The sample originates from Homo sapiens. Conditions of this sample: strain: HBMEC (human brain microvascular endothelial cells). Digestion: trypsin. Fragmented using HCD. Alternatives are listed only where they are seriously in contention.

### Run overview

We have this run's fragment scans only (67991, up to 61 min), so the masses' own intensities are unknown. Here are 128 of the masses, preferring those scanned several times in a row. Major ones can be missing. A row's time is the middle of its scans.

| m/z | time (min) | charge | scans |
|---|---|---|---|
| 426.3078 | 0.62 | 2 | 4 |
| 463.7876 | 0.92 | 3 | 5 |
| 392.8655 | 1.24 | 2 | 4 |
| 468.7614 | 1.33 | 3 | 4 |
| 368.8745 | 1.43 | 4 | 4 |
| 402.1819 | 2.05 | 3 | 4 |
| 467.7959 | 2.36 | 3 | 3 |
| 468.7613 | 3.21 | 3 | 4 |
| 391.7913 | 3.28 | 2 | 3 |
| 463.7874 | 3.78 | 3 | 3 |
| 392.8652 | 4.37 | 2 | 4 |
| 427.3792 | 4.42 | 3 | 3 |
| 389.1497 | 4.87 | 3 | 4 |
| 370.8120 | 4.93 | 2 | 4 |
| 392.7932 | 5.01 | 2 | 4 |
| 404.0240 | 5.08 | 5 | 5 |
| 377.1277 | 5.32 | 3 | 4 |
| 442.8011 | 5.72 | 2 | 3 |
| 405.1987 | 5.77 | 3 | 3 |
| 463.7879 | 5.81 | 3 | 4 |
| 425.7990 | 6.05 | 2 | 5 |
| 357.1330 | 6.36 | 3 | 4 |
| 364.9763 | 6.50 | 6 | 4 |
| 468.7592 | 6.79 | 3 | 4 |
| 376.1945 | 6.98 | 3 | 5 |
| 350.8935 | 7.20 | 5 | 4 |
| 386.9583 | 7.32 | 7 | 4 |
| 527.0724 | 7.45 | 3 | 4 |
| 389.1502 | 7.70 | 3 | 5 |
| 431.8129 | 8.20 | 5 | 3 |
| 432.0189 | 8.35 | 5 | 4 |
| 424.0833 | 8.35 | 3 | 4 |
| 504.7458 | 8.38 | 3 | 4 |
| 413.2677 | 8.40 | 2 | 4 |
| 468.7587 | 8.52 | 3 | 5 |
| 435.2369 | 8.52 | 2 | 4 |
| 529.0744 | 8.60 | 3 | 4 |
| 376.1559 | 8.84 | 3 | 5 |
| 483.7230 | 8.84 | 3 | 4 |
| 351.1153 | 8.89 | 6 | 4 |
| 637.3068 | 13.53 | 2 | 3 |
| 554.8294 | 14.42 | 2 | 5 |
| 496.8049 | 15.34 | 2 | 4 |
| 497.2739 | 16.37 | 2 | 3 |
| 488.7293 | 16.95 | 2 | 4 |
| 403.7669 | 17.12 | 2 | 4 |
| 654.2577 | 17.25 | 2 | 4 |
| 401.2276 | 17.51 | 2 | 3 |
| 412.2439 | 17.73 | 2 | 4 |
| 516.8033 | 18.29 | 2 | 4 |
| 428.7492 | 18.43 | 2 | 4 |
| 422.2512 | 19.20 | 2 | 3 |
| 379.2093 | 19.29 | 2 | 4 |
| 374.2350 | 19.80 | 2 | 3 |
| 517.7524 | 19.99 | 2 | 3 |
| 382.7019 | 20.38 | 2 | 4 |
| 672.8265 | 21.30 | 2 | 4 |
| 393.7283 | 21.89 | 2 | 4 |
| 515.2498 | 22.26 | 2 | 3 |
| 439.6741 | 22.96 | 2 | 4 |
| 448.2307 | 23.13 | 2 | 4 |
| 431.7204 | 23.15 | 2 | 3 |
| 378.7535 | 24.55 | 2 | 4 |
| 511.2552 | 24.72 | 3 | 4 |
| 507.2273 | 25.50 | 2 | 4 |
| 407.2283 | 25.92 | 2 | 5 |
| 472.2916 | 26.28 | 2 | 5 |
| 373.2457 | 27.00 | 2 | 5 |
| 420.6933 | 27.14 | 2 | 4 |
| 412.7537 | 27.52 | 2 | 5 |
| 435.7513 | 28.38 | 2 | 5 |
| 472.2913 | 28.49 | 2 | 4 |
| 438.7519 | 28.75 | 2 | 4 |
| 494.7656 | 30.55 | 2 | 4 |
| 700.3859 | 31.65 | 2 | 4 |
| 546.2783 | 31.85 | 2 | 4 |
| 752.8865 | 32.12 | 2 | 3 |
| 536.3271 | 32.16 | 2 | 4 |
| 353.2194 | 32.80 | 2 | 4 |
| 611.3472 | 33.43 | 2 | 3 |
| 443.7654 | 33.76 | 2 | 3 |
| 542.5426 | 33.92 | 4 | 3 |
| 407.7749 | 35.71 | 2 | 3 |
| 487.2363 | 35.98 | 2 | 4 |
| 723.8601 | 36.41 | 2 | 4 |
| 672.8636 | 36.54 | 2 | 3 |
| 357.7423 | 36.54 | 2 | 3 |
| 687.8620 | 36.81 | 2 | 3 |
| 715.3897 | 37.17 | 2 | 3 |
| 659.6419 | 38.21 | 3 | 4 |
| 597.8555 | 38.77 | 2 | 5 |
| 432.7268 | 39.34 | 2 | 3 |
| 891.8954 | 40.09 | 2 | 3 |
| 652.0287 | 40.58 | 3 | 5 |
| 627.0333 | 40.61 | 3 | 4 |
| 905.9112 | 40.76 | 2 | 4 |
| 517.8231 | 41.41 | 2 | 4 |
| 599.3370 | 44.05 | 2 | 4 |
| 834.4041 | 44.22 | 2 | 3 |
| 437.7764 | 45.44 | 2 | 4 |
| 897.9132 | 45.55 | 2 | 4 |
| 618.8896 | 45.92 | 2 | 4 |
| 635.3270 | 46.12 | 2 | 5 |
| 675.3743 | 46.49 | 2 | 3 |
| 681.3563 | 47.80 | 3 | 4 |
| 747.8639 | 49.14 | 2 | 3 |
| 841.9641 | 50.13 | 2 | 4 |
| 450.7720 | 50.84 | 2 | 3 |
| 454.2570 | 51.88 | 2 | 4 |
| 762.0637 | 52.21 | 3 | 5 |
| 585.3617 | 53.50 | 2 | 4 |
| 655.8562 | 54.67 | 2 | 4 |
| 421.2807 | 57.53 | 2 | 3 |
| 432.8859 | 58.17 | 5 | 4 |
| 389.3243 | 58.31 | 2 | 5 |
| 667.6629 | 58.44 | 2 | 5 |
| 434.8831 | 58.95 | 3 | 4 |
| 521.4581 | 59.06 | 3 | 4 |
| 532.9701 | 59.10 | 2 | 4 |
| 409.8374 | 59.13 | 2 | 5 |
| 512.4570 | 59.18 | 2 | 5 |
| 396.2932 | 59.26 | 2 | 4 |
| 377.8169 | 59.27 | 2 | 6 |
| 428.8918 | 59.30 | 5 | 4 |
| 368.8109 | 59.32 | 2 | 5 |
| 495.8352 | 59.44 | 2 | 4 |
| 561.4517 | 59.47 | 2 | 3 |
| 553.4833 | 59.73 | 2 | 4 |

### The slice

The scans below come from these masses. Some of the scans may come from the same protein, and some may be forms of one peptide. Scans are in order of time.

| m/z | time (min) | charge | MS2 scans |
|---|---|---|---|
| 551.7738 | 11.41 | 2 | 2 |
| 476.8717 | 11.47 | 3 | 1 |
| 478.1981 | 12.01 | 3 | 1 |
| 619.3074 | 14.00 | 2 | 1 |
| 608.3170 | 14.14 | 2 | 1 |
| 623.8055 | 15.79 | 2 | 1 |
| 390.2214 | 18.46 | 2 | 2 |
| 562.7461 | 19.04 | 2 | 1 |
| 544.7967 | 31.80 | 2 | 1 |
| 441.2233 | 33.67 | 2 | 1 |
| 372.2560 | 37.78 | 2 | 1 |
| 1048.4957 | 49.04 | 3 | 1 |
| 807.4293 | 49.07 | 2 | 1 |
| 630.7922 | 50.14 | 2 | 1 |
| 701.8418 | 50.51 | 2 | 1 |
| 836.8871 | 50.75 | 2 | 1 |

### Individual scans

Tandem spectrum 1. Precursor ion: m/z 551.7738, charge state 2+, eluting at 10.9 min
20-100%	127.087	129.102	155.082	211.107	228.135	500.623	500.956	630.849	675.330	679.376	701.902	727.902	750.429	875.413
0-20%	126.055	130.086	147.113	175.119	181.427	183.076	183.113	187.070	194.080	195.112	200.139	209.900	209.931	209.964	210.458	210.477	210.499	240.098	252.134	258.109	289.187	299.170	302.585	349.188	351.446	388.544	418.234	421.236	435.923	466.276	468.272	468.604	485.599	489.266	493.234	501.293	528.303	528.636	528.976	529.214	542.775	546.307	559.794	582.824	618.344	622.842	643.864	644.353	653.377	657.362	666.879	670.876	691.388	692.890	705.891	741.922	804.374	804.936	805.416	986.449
Shortlist:
- VQAEGEAEAAK (99%)
Peak annotations: 129.102 -> y1-H2O; 130.086 -> y1-NH3; 147.113 -> y1; 200.139 -> a2; 211.107 -> b2-NH3; 228.135 -> b2; 240.098 -> AEG-H2O internal; 258.109 -> AEG internal; 289.187 -> y3; 299.170 -> b3; 418.234 -> y4; 489.266 -> y5; 493.234 -> y10-H2O++; 675.330 -> y7; 804.374 -> y8; 875.413 -> y9; 986.449 -> y10-NH3

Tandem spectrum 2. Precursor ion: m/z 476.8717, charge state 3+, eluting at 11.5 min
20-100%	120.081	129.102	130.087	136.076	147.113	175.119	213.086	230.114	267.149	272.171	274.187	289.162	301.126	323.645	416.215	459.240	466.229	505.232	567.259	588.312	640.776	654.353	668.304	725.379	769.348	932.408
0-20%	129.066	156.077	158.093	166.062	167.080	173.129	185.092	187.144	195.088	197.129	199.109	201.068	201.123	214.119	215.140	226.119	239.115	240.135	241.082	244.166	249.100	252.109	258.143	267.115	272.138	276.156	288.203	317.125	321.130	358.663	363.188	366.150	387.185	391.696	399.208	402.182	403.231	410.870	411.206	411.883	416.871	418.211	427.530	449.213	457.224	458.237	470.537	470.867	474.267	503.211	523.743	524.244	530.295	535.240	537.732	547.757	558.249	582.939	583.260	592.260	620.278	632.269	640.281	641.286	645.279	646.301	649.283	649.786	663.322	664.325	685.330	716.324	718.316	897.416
Shortlist:
- MNGGHYTYSENR (99%)
Peak annotations: 136.076 -> imm(Y); 158.093 -> y1-NH3; 175.119 -> y1; 249.100 -> b5++; 252.109 -> GGH internal; 272.138 -> y2-NH3; 289.162 -> y2; 366.150 -> NGGH internal; 418.211 -> y3; 470.867 -> precursor-H2O+++; 505.232 -> y4; 535.240 -> y8++; 583.260 -> y10-H2O++; 592.260 -> y10++; 640.281 -> y11-H2O++; 640.776 -> y11-NH3++; 649.283 -> y11++; 649.786 -> y11++ M+1; 668.304 -> y5; 769.348 -> y6; 932.408 -> y7

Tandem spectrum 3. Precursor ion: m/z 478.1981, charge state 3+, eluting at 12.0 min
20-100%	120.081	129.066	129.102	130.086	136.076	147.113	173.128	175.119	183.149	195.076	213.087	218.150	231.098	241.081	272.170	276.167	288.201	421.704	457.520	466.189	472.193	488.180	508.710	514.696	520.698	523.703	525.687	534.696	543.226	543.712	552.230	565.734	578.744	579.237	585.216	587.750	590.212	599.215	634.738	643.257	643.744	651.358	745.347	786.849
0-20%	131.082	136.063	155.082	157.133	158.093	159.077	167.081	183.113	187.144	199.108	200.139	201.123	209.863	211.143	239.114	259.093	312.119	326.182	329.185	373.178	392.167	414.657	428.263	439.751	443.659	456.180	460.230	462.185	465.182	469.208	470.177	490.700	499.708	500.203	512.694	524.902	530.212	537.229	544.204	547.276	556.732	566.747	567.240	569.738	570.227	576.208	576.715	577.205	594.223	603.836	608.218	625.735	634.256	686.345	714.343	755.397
Shortlist:
- EEASGSSVTAEEAK, carrying a calcium ion in place of two protons (+37.947 Da) at an undetermined site (40%)
Peak annotations: 129.102 -> y1-H2O; 130.086 -> y1-NH3; 147.113 -> y1; 200.139 -> y2-H2O; 201.123 -> y2-NH3; 218.150 -> y2; 231.098 -> a2; 241.081 -> b2-H2O; 259.093 -> b2; 312.119 -> b3-H2O; 329.185 -> y3-H2O; 392.167 -> y12+++; 472.193 -> precursor-H2O+++; 499.708 -> y10-H2O++; 500.203 -> y10-NH3++; 508.710 -> y10++; 543.226 -> y11-H2O++; 543.712 -> y11-NH3++; 552.230 -> y11++; 578.744 -> y12-H2O++; 579.237 -> y12-NH3++; 585.216 -> y5; 587.750 -> y12++; 643.257 -> y13-H2O++

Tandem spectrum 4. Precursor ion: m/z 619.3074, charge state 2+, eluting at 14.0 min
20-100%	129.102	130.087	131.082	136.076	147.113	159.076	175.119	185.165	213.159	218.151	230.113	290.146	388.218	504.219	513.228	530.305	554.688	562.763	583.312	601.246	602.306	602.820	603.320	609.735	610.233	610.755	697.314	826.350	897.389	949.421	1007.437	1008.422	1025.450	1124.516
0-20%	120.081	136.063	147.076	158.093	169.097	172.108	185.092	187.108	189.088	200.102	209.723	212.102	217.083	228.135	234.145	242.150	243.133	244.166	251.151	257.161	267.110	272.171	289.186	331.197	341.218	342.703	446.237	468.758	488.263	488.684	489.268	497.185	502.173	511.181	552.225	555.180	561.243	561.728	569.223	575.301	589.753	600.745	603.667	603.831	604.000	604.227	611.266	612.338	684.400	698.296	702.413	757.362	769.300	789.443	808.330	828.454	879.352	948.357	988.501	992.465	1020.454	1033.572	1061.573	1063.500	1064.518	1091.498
Relative to scan 1, the neutral mass is about 135.07 Da heavier. Recurring here: scan 1's y1, y3 and y5.
Shortlist:
- IVQAEGEAEAAK and a sodium ion in place of a proton (+21.982 Da), position not fixed by the fragments (90%)
Peak annotations: 129.102 -> y1-H2O; 130.087 -> y1-NH3; 147.113 -> y1; 185.165 -> a2; 213.159 -> b2; 218.151 -> y2; 289.186 -> y3; 341.218 -> b3; 489.268 -> y5; 504.219 -> y10-H2O++; 513.228 -> y10++; 562.763 -> y11++; 697.314 -> y7; 826.350 -> y8; 897.389 -> y9; 949.421 -> b9; 992.465 -> a10; 1007.437 -> y10-H2O; 1008.422 -> y10-NH3; 1020.454 -> b10; 1025.450 -> y10; 1063.500 -> a11; 1091.498 -> b11; 1124.516 -> y11

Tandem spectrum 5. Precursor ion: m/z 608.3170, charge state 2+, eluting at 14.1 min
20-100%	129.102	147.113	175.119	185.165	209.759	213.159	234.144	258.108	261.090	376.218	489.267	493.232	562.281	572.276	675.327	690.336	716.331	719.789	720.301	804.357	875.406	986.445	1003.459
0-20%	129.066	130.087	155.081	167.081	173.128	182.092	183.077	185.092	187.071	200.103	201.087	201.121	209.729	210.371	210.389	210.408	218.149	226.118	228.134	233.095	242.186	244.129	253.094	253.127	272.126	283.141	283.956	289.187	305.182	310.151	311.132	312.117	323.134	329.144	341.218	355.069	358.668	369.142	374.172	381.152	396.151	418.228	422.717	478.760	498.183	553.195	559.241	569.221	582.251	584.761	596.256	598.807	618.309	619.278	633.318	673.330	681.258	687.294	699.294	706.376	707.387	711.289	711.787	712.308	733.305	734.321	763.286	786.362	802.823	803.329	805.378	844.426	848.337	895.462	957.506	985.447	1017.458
Against scan 4, this peptide measures about 21.98 Da lighter. Shared peaks include that scan's b2, b3, y1, y2, y3 and y5. Moved by the same mass: scan 4's y7 to 675.327, y9 to 875.406, y10 to 1003.459.
Shortlist:
- IVQAEGEAEAAK (99%)
Peak annotations: 129.102 -> y1-H2O; 130.087 -> y1-NH3; 147.113 -> y1; 185.165 -> a2; 201.121 -> y2-NH3; 213.159 -> b2; 218.149 -> y2; 258.108 -> AEG internal; 272.126 -> AEA internal; 289.187 -> y3; 311.132 -> QAE-H2O internal; 329.144 -> QAE internal; 341.218 -> b3; 418.228 -> y4; 489.267 -> y5; 493.232 -> y10-H2O++; 618.309 -> y6; 675.327 -> y7; 786.362 -> y8-H2O; 875.406 -> y9; 985.447 -> y10-H2O; 986.445 -> y10-NH3; 1003.459 -> y10

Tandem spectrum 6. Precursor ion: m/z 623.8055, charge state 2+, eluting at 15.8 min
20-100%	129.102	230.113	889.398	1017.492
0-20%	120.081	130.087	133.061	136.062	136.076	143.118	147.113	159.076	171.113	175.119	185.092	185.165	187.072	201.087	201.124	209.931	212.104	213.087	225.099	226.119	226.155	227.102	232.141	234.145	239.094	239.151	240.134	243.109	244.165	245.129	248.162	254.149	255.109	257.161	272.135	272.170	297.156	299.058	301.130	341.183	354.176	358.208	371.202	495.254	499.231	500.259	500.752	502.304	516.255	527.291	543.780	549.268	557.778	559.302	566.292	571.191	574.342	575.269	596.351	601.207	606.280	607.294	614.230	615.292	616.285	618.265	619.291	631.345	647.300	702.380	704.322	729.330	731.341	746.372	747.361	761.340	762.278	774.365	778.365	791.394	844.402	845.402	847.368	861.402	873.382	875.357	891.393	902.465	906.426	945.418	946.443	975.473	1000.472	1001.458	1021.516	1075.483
Shortlist:
- DRPFMGGQKPN (99%)
Peak annotations: 120.081 -> imm(F); 133.061 -> y1; 212.104 -> y2-H2O; 213.087 -> y2-NH3; 226.155 -> KP internal; 230.113 -> y2; 243.109 -> GGQ internal; 245.129 -> PF internal; 255.109 -> b2-NH3; 257.161 -> QK internal; 272.135 -> b2; 341.183 -> y3-NH3; 358.208 -> y3; 371.202 -> GGQK internal; 499.231 -> b4-NH3; 516.255 -> b4; 549.268 -> b10-NH3++; 557.778 -> b10++; 566.292 -> y10++; 615.292 -> precursor-NH3++; 647.300 -> b5; 704.322 -> b6; 761.340 -> b7; 861.402 -> a8; 889.398 -> b8; 975.473 -> y9; 1000.472 -> b9-NH3; 1017.492 -> b9

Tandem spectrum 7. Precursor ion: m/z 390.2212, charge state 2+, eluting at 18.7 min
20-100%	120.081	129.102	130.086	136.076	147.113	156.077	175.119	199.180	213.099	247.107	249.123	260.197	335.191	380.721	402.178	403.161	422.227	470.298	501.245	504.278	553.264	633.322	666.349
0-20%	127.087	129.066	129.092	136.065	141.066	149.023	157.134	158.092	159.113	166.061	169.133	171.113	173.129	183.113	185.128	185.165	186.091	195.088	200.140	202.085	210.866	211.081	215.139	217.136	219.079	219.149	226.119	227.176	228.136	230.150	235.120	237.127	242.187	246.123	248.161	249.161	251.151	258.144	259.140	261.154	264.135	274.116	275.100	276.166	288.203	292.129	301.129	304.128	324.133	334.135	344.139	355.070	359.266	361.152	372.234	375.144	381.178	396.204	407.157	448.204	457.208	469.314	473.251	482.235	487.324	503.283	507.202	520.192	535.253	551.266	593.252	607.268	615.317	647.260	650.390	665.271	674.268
Shortlist:
- LLMSSTK (99%)
Peak annotations: 129.102 -> y1-H2O; 130.086 -> y1-NH3; 147.113 -> y1; 199.180 -> a2; 227.176 -> b2; 230.150 -> y2-H2O; 248.161 -> y2; 335.191 -> y3; 407.157 -> MSST internal; 422.227 -> y4; 535.253 -> y5-H2O; 553.264 -> y5; 615.317 -> b6-H2O; 633.322 -> b6; 666.349 -> y6

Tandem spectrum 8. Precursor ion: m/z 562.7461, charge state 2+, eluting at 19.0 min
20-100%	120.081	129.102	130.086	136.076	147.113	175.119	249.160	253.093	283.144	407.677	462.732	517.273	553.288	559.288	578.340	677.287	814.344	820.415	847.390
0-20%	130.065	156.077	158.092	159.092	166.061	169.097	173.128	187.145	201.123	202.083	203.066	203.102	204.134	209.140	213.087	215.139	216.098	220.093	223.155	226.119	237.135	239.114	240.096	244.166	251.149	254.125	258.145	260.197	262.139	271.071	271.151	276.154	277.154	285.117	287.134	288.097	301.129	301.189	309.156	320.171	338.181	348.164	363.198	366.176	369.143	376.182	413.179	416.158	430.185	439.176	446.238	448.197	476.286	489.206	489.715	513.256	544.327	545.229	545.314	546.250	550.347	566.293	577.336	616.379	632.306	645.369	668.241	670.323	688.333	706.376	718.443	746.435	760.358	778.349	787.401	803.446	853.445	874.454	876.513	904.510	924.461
Shortlist:
- FYHDWNDK (99%)
Peak annotations: 120.081 -> imm(F); 129.102 -> y1-H2O; 130.086 -> y1-NH3; 136.076 -> imm(Y); 147.113 -> y1; 159.092 -> imm(W); 262.139 -> y2; 283.144 -> a2; 376.182 -> y3; 407.677 -> y6++; 416.158 -> YHD internal; 430.185 -> b3-H2O; 448.197 -> b3; 489.206 -> y7++; 545.229 -> y4-NH3; 677.287 -> y5; 814.344 -> y6

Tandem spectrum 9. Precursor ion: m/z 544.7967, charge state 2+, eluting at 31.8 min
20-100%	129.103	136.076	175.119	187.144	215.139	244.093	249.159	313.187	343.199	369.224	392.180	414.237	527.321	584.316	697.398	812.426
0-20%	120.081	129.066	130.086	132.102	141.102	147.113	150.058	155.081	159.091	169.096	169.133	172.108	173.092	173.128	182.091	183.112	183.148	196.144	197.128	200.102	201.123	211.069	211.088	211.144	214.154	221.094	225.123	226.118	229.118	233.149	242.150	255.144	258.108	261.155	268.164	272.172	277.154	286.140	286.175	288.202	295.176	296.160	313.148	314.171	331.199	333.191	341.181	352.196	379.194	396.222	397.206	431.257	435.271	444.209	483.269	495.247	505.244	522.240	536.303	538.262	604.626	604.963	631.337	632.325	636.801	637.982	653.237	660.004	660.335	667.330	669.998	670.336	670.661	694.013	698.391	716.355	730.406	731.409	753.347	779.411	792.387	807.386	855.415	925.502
Shortlist:
- YLDITNPPR (90%)
Peak annotations: 136.076 -> imm(Y); 175.119 -> y1; 249.159 -> a2; 255.144 -> y2-NH3; 272.172 -> y2; 277.154 -> b2; 313.148 -> TNP internal; 352.196 -> y3-NH3; 369.224 -> y3; 392.180 -> b3; 444.209 -> DITN internal; 483.269 -> y4; 584.316 -> y5; 697.398 -> y6; 812.426 -> y7; 925.502 -> y8

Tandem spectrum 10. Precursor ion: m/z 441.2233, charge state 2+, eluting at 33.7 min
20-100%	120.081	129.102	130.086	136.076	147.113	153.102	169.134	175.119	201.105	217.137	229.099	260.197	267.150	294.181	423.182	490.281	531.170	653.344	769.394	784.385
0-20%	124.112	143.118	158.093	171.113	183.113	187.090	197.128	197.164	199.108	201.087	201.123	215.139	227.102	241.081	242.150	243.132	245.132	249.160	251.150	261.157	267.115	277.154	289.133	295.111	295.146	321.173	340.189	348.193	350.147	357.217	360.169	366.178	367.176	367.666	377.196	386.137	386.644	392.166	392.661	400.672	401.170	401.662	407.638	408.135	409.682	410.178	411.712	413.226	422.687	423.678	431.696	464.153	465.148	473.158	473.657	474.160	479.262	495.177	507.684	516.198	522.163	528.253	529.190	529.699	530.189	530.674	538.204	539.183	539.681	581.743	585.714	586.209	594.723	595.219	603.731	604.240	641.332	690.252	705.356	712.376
Shortlist: no reliable match

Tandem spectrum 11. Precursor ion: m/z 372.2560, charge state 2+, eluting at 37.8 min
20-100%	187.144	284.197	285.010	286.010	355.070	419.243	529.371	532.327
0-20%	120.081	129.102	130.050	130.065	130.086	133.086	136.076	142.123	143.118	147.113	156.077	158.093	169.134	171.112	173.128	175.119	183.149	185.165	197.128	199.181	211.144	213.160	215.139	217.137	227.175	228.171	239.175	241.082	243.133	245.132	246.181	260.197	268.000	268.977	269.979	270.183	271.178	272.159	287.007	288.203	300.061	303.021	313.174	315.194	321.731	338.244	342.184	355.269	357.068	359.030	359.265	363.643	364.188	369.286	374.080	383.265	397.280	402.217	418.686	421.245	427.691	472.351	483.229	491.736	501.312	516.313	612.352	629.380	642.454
Shortlist:
- TLGLLVK (98%)
Peak annotations: 129.102 -> y1-H2O; 130.086 -> y1-NH3; 147.113 -> y1; 187.144 -> a2; 197.128 -> b2-H2O; 215.139 -> b2; 228.171 -> y2-H2O; 246.181 -> y2; 272.159 -> b3; 284.197 -> LGL internal; 321.731 -> y6++; 359.265 -> y3; 383.265 -> GLLV internal; 397.280 -> LGLL internal; 472.351 -> y4; 529.371 -> y5; 642.454 -> y6

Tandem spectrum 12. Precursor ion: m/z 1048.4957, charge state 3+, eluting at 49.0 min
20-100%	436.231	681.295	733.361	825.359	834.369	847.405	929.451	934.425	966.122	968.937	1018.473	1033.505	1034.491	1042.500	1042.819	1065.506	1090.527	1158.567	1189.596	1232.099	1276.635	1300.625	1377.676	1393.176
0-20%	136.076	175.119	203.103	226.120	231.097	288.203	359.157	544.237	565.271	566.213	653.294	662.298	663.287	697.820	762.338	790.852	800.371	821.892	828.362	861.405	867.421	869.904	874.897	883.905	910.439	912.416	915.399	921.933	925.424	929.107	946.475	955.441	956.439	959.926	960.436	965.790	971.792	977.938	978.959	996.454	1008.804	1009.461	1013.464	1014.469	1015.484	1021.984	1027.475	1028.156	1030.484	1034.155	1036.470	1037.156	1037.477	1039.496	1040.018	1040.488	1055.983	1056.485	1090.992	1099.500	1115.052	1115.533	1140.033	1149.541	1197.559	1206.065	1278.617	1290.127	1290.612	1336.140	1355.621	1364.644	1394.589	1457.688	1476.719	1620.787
Shortlist:
- TEQGGAHFSVSSLAEGSVTSVGSVNPAENFR with a sodium ion in place of a proton (+21.982 Da); the site is not settled (90%)
Peak annotations: 175.119 -> y1; 203.103 -> a2; 231.097 -> b2; 359.157 -> b3; 436.231 -> y3; 544.237 -> b6; 565.271 -> y4; 663.287 -> b7-H2O; 681.295 -> b7; 733.361 -> y6; 762.338 -> b15++; 790.852 -> b16++; 800.371 -> a8; 825.359 -> b17-H2O++; 828.362 -> b8; 834.369 -> b17++; 847.405 -> y7; 874.897 -> b18-H2O++; 883.905 -> b18++; 915.399 -> b9; 921.933 -> y18++; 925.424 -> b19-H2O++; 929.107 -> y28+++; 929.451 -> y8-NH3; 934.425 -> b19++; 946.475 -> y8; 968.937 -> b20-H2O++; 971.792 -> y29+++; 977.938 -> b20++; 996.454 -> b10-H2O; 1013.464 -> y20-NH3++; 1014.469 -> b10; 1015.484 -> y9-H2O; 1018.473 -> b21-H2O++; 1021.984 -> y20++; 1027.475 -> b21++; 1033.505 -> y9; 1042.500 -> precursor-H2O+++; 1042.819 -> precursor-NH3+++; 1055.983 -> b22++; 1056.485 -> b22++ M+1; 1065.506 -> y21++; 1090.527 -> y10; 1090.992 -> b23-NH3++; 1099.500 -> b23++; 1115.052 -> y22++; 1140.033 -> b24-H2O++; 1149.541 -> y23-H2O++; 1158.567 -> y23++; 1189.596 -> y11; 1197.559 -> b25-NH3++; 1206.065 -> b25++; 1232.099 -> y24++; 1276.635 -> y12; 1300.625 -> y25++; 1336.140 -> y26++; 1355.621 -> b14-NH3; 1364.644 -> y27++; 1377.676 -> y13; 1393.176 -> y28++; 1620.787 -> y16

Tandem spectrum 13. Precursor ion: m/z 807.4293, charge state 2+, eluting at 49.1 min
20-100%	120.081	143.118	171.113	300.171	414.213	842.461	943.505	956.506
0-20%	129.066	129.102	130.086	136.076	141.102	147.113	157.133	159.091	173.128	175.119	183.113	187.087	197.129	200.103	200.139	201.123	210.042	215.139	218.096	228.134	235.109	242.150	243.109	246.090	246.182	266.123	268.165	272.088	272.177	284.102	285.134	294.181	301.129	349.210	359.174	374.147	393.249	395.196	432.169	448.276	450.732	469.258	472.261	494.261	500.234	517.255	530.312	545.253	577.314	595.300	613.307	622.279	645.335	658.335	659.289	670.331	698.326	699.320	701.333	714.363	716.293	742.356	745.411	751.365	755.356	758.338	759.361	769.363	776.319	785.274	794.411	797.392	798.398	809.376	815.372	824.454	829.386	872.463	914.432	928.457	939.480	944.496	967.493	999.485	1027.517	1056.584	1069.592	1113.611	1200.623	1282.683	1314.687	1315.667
Shortlist:
- IWNMLNPPAEVTTK (90%)
Peak annotations: 129.102 -> y1-H2O; 130.086 -> y1-NH3; 147.113 -> y1; 159.091 -> imm(W); 272.177 -> a2; 300.171 -> b2; 349.210 -> y3; 359.174 -> NML internal; 395.196 -> PPAE internal; 414.213 -> b3; 432.169 -> WNM internal; 448.276 -> y4; 494.261 -> PPAEV internal; 517.255 -> a4; 545.253 -> b4; 577.314 -> y5; 658.335 -> b5; 742.356 -> y13-NH3++; 745.411 -> y7; 755.356 -> b6-NH3; 824.454 -> y8-H2O; 842.461 -> y8; 939.480 -> y9-NH3; 956.506 -> y9; 1069.592 -> y10; 1200.623 -> y11; 1314.687 -> y12

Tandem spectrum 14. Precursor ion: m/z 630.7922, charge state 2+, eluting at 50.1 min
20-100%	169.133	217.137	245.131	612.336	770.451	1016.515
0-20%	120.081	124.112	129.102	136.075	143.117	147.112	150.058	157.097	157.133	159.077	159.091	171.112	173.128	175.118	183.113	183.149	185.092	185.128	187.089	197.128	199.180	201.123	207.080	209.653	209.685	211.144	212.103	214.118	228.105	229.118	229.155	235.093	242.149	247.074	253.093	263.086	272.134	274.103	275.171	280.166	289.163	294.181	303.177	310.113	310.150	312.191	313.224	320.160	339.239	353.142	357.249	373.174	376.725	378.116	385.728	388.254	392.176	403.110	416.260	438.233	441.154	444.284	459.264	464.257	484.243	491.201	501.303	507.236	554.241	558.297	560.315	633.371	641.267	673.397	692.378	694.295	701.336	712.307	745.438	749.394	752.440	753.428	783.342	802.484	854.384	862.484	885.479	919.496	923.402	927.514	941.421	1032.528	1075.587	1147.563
Shortlist:
- DHGMLSAAASLGM (90%)
Peak annotations: 150.058 -> y1; 207.080 -> y2; 253.093 -> b2; 310.113 -> b3; 320.160 -> y3; 392.176 -> b8++; 441.154 -> b4; 554.241 -> b5; 641.267 -> b6; 694.295 -> b7-H2O; 712.307 -> b7; 783.342 -> b8; 854.384 -> b9; 923.402 -> b10-H2O; 941.421 -> b10

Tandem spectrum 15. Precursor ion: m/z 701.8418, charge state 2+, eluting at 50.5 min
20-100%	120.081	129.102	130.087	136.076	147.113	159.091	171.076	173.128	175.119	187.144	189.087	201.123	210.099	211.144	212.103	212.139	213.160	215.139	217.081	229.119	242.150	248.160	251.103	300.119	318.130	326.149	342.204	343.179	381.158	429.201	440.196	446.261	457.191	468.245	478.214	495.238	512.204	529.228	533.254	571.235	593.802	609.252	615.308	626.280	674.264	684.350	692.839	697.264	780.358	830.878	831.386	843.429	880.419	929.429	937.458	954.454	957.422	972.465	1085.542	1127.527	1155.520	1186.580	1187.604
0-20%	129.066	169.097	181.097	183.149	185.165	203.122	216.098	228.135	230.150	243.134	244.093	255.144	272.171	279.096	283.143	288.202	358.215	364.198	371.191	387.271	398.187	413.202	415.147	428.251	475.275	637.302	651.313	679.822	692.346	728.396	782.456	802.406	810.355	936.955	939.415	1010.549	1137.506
Shortlist:
- TDTLEDLFPTTK and a sodium ion in place of a proton (+21.982 Da), position not fixed by the fragments (90%)
Peak annotations: 120.081 -> imm(F); 129.102 -> y1-H2O; 130.087 -> y1-NH3; 147.113 -> y1; 189.087 -> a2; 217.081 -> b2; 230.150 -> y2-H2O; 248.160 -> y2; 300.119 -> b3-H2O; 318.130 -> b3; 358.215 -> LFP internal; 413.202 -> b4-H2O; 428.251 -> y4-H2O; 446.261 -> y4; 593.802 -> y10++; 651.313 -> y11++; 692.839 -> precursor-H2O++; 697.264 -> b6; 810.355 -> b7; 843.429 -> y7; 939.415 -> b8-H2O; 954.454 -> y8-H2O; 957.422 -> b8; 972.465 -> y8; 1085.542 -> y9; 1127.527 -> a10; 1137.506 -> b10-H2O; 1155.520 -> b10

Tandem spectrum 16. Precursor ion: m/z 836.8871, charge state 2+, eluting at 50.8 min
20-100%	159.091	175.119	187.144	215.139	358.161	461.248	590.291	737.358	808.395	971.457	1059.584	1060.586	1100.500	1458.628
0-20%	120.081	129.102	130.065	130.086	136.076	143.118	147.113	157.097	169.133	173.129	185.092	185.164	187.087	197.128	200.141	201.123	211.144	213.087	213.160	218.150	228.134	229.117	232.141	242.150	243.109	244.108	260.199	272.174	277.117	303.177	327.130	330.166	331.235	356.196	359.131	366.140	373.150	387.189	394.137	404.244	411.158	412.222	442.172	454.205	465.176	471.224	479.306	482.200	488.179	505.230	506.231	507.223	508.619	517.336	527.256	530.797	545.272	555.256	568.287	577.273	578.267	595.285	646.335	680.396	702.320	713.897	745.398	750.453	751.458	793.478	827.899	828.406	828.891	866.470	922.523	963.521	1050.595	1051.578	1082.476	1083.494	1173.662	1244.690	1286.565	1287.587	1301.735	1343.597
Shortlist:
- TLDGWEYAFEGTAGR (99%)
Peak annotations: 120.081 -> imm(F); 136.076 -> imm(Y); 159.091 -> imm(W); 175.119 -> y1; 187.144 -> a2; 197.128 -> b2-H2O; 201.123 -> LD-CO internal; 215.139 -> b2; 229.117 -> LD internal; 232.141 -> y2; 244.108 -> GW internal; 277.117 -> FE internal; 303.177 -> y3; 330.166 -> b3; 373.150 -> GWE internal; 387.189 -> b4; 461.248 -> y5; 488.179 -> DGWE internal; 555.256 -> b5-H2O; 590.291 -> y6; 737.358 -> y7; 808.395 -> y8; 971.457 -> y9; 1100.500 -> y10; 1343.597 -> y12; 1458.628 -> y13

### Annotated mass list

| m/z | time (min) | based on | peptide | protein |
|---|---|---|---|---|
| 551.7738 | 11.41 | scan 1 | VQAEGEAEAAK | PHB2 |
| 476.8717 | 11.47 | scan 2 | MNGGHYTYSENR | PARK7 |
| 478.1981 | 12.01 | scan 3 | EEASGSSVTAEEAK with a calcium ion in place of two protons (+37.947 Da) (unlocalised) (only a guess) | XRCC5, if the peptide is right |
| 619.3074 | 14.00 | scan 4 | IVQAEGEAEAAK with a sodium ion in place of a proton (+21.982 Da) (unlocalised) | PHB2 |
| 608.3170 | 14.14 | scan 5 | IVQAEGEAEAAK | PHB2 |
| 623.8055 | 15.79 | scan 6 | DRPFMGGQKPN | PTGES2 |
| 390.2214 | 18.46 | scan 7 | LLMSSTK | EXOSC5 |
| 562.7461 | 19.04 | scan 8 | FYHDWNDK | OLA1 |
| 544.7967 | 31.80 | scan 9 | YLDITNPPR | POR |
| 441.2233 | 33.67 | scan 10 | unknown | - |
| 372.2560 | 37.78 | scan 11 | TLGLLVK | PARD3 |
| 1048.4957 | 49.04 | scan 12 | TEQGGAHFSVSSLAEGSVTSVGSVNPAENFR and a sodium ion in place of a proton (+21.982 Da), position not fixed by the fragments | XRCC5 |
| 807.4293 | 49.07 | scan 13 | IWNMLNPPAEVTTK | XRCC5 |
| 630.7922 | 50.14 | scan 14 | DHGMLSAAASLGM | PSMD2 |
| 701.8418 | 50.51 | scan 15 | TDTLEDLFPTTK with a sodium ion in place of a proton (+21.982 Da); the site is not settled | XRCC5 |
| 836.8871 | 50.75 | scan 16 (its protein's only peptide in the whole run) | TLDGWEYAFEGTAGR | TM4SF18 (rests on one peptide) |

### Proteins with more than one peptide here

- Scans 1, 4 and 5: 2 peptides of Prohibitin-2 (PHB2, Q99623). These scans cover residues 225-236 of its 299 residues.
- Scans 12, 13 and 15: 3 peptides of X-ray repair cross-complementing protein 5 (XRCC5, P13010). These scans cover residues 470-481, 512-525 and 569-599 of its 732 residues. Scan 3 may belong here too.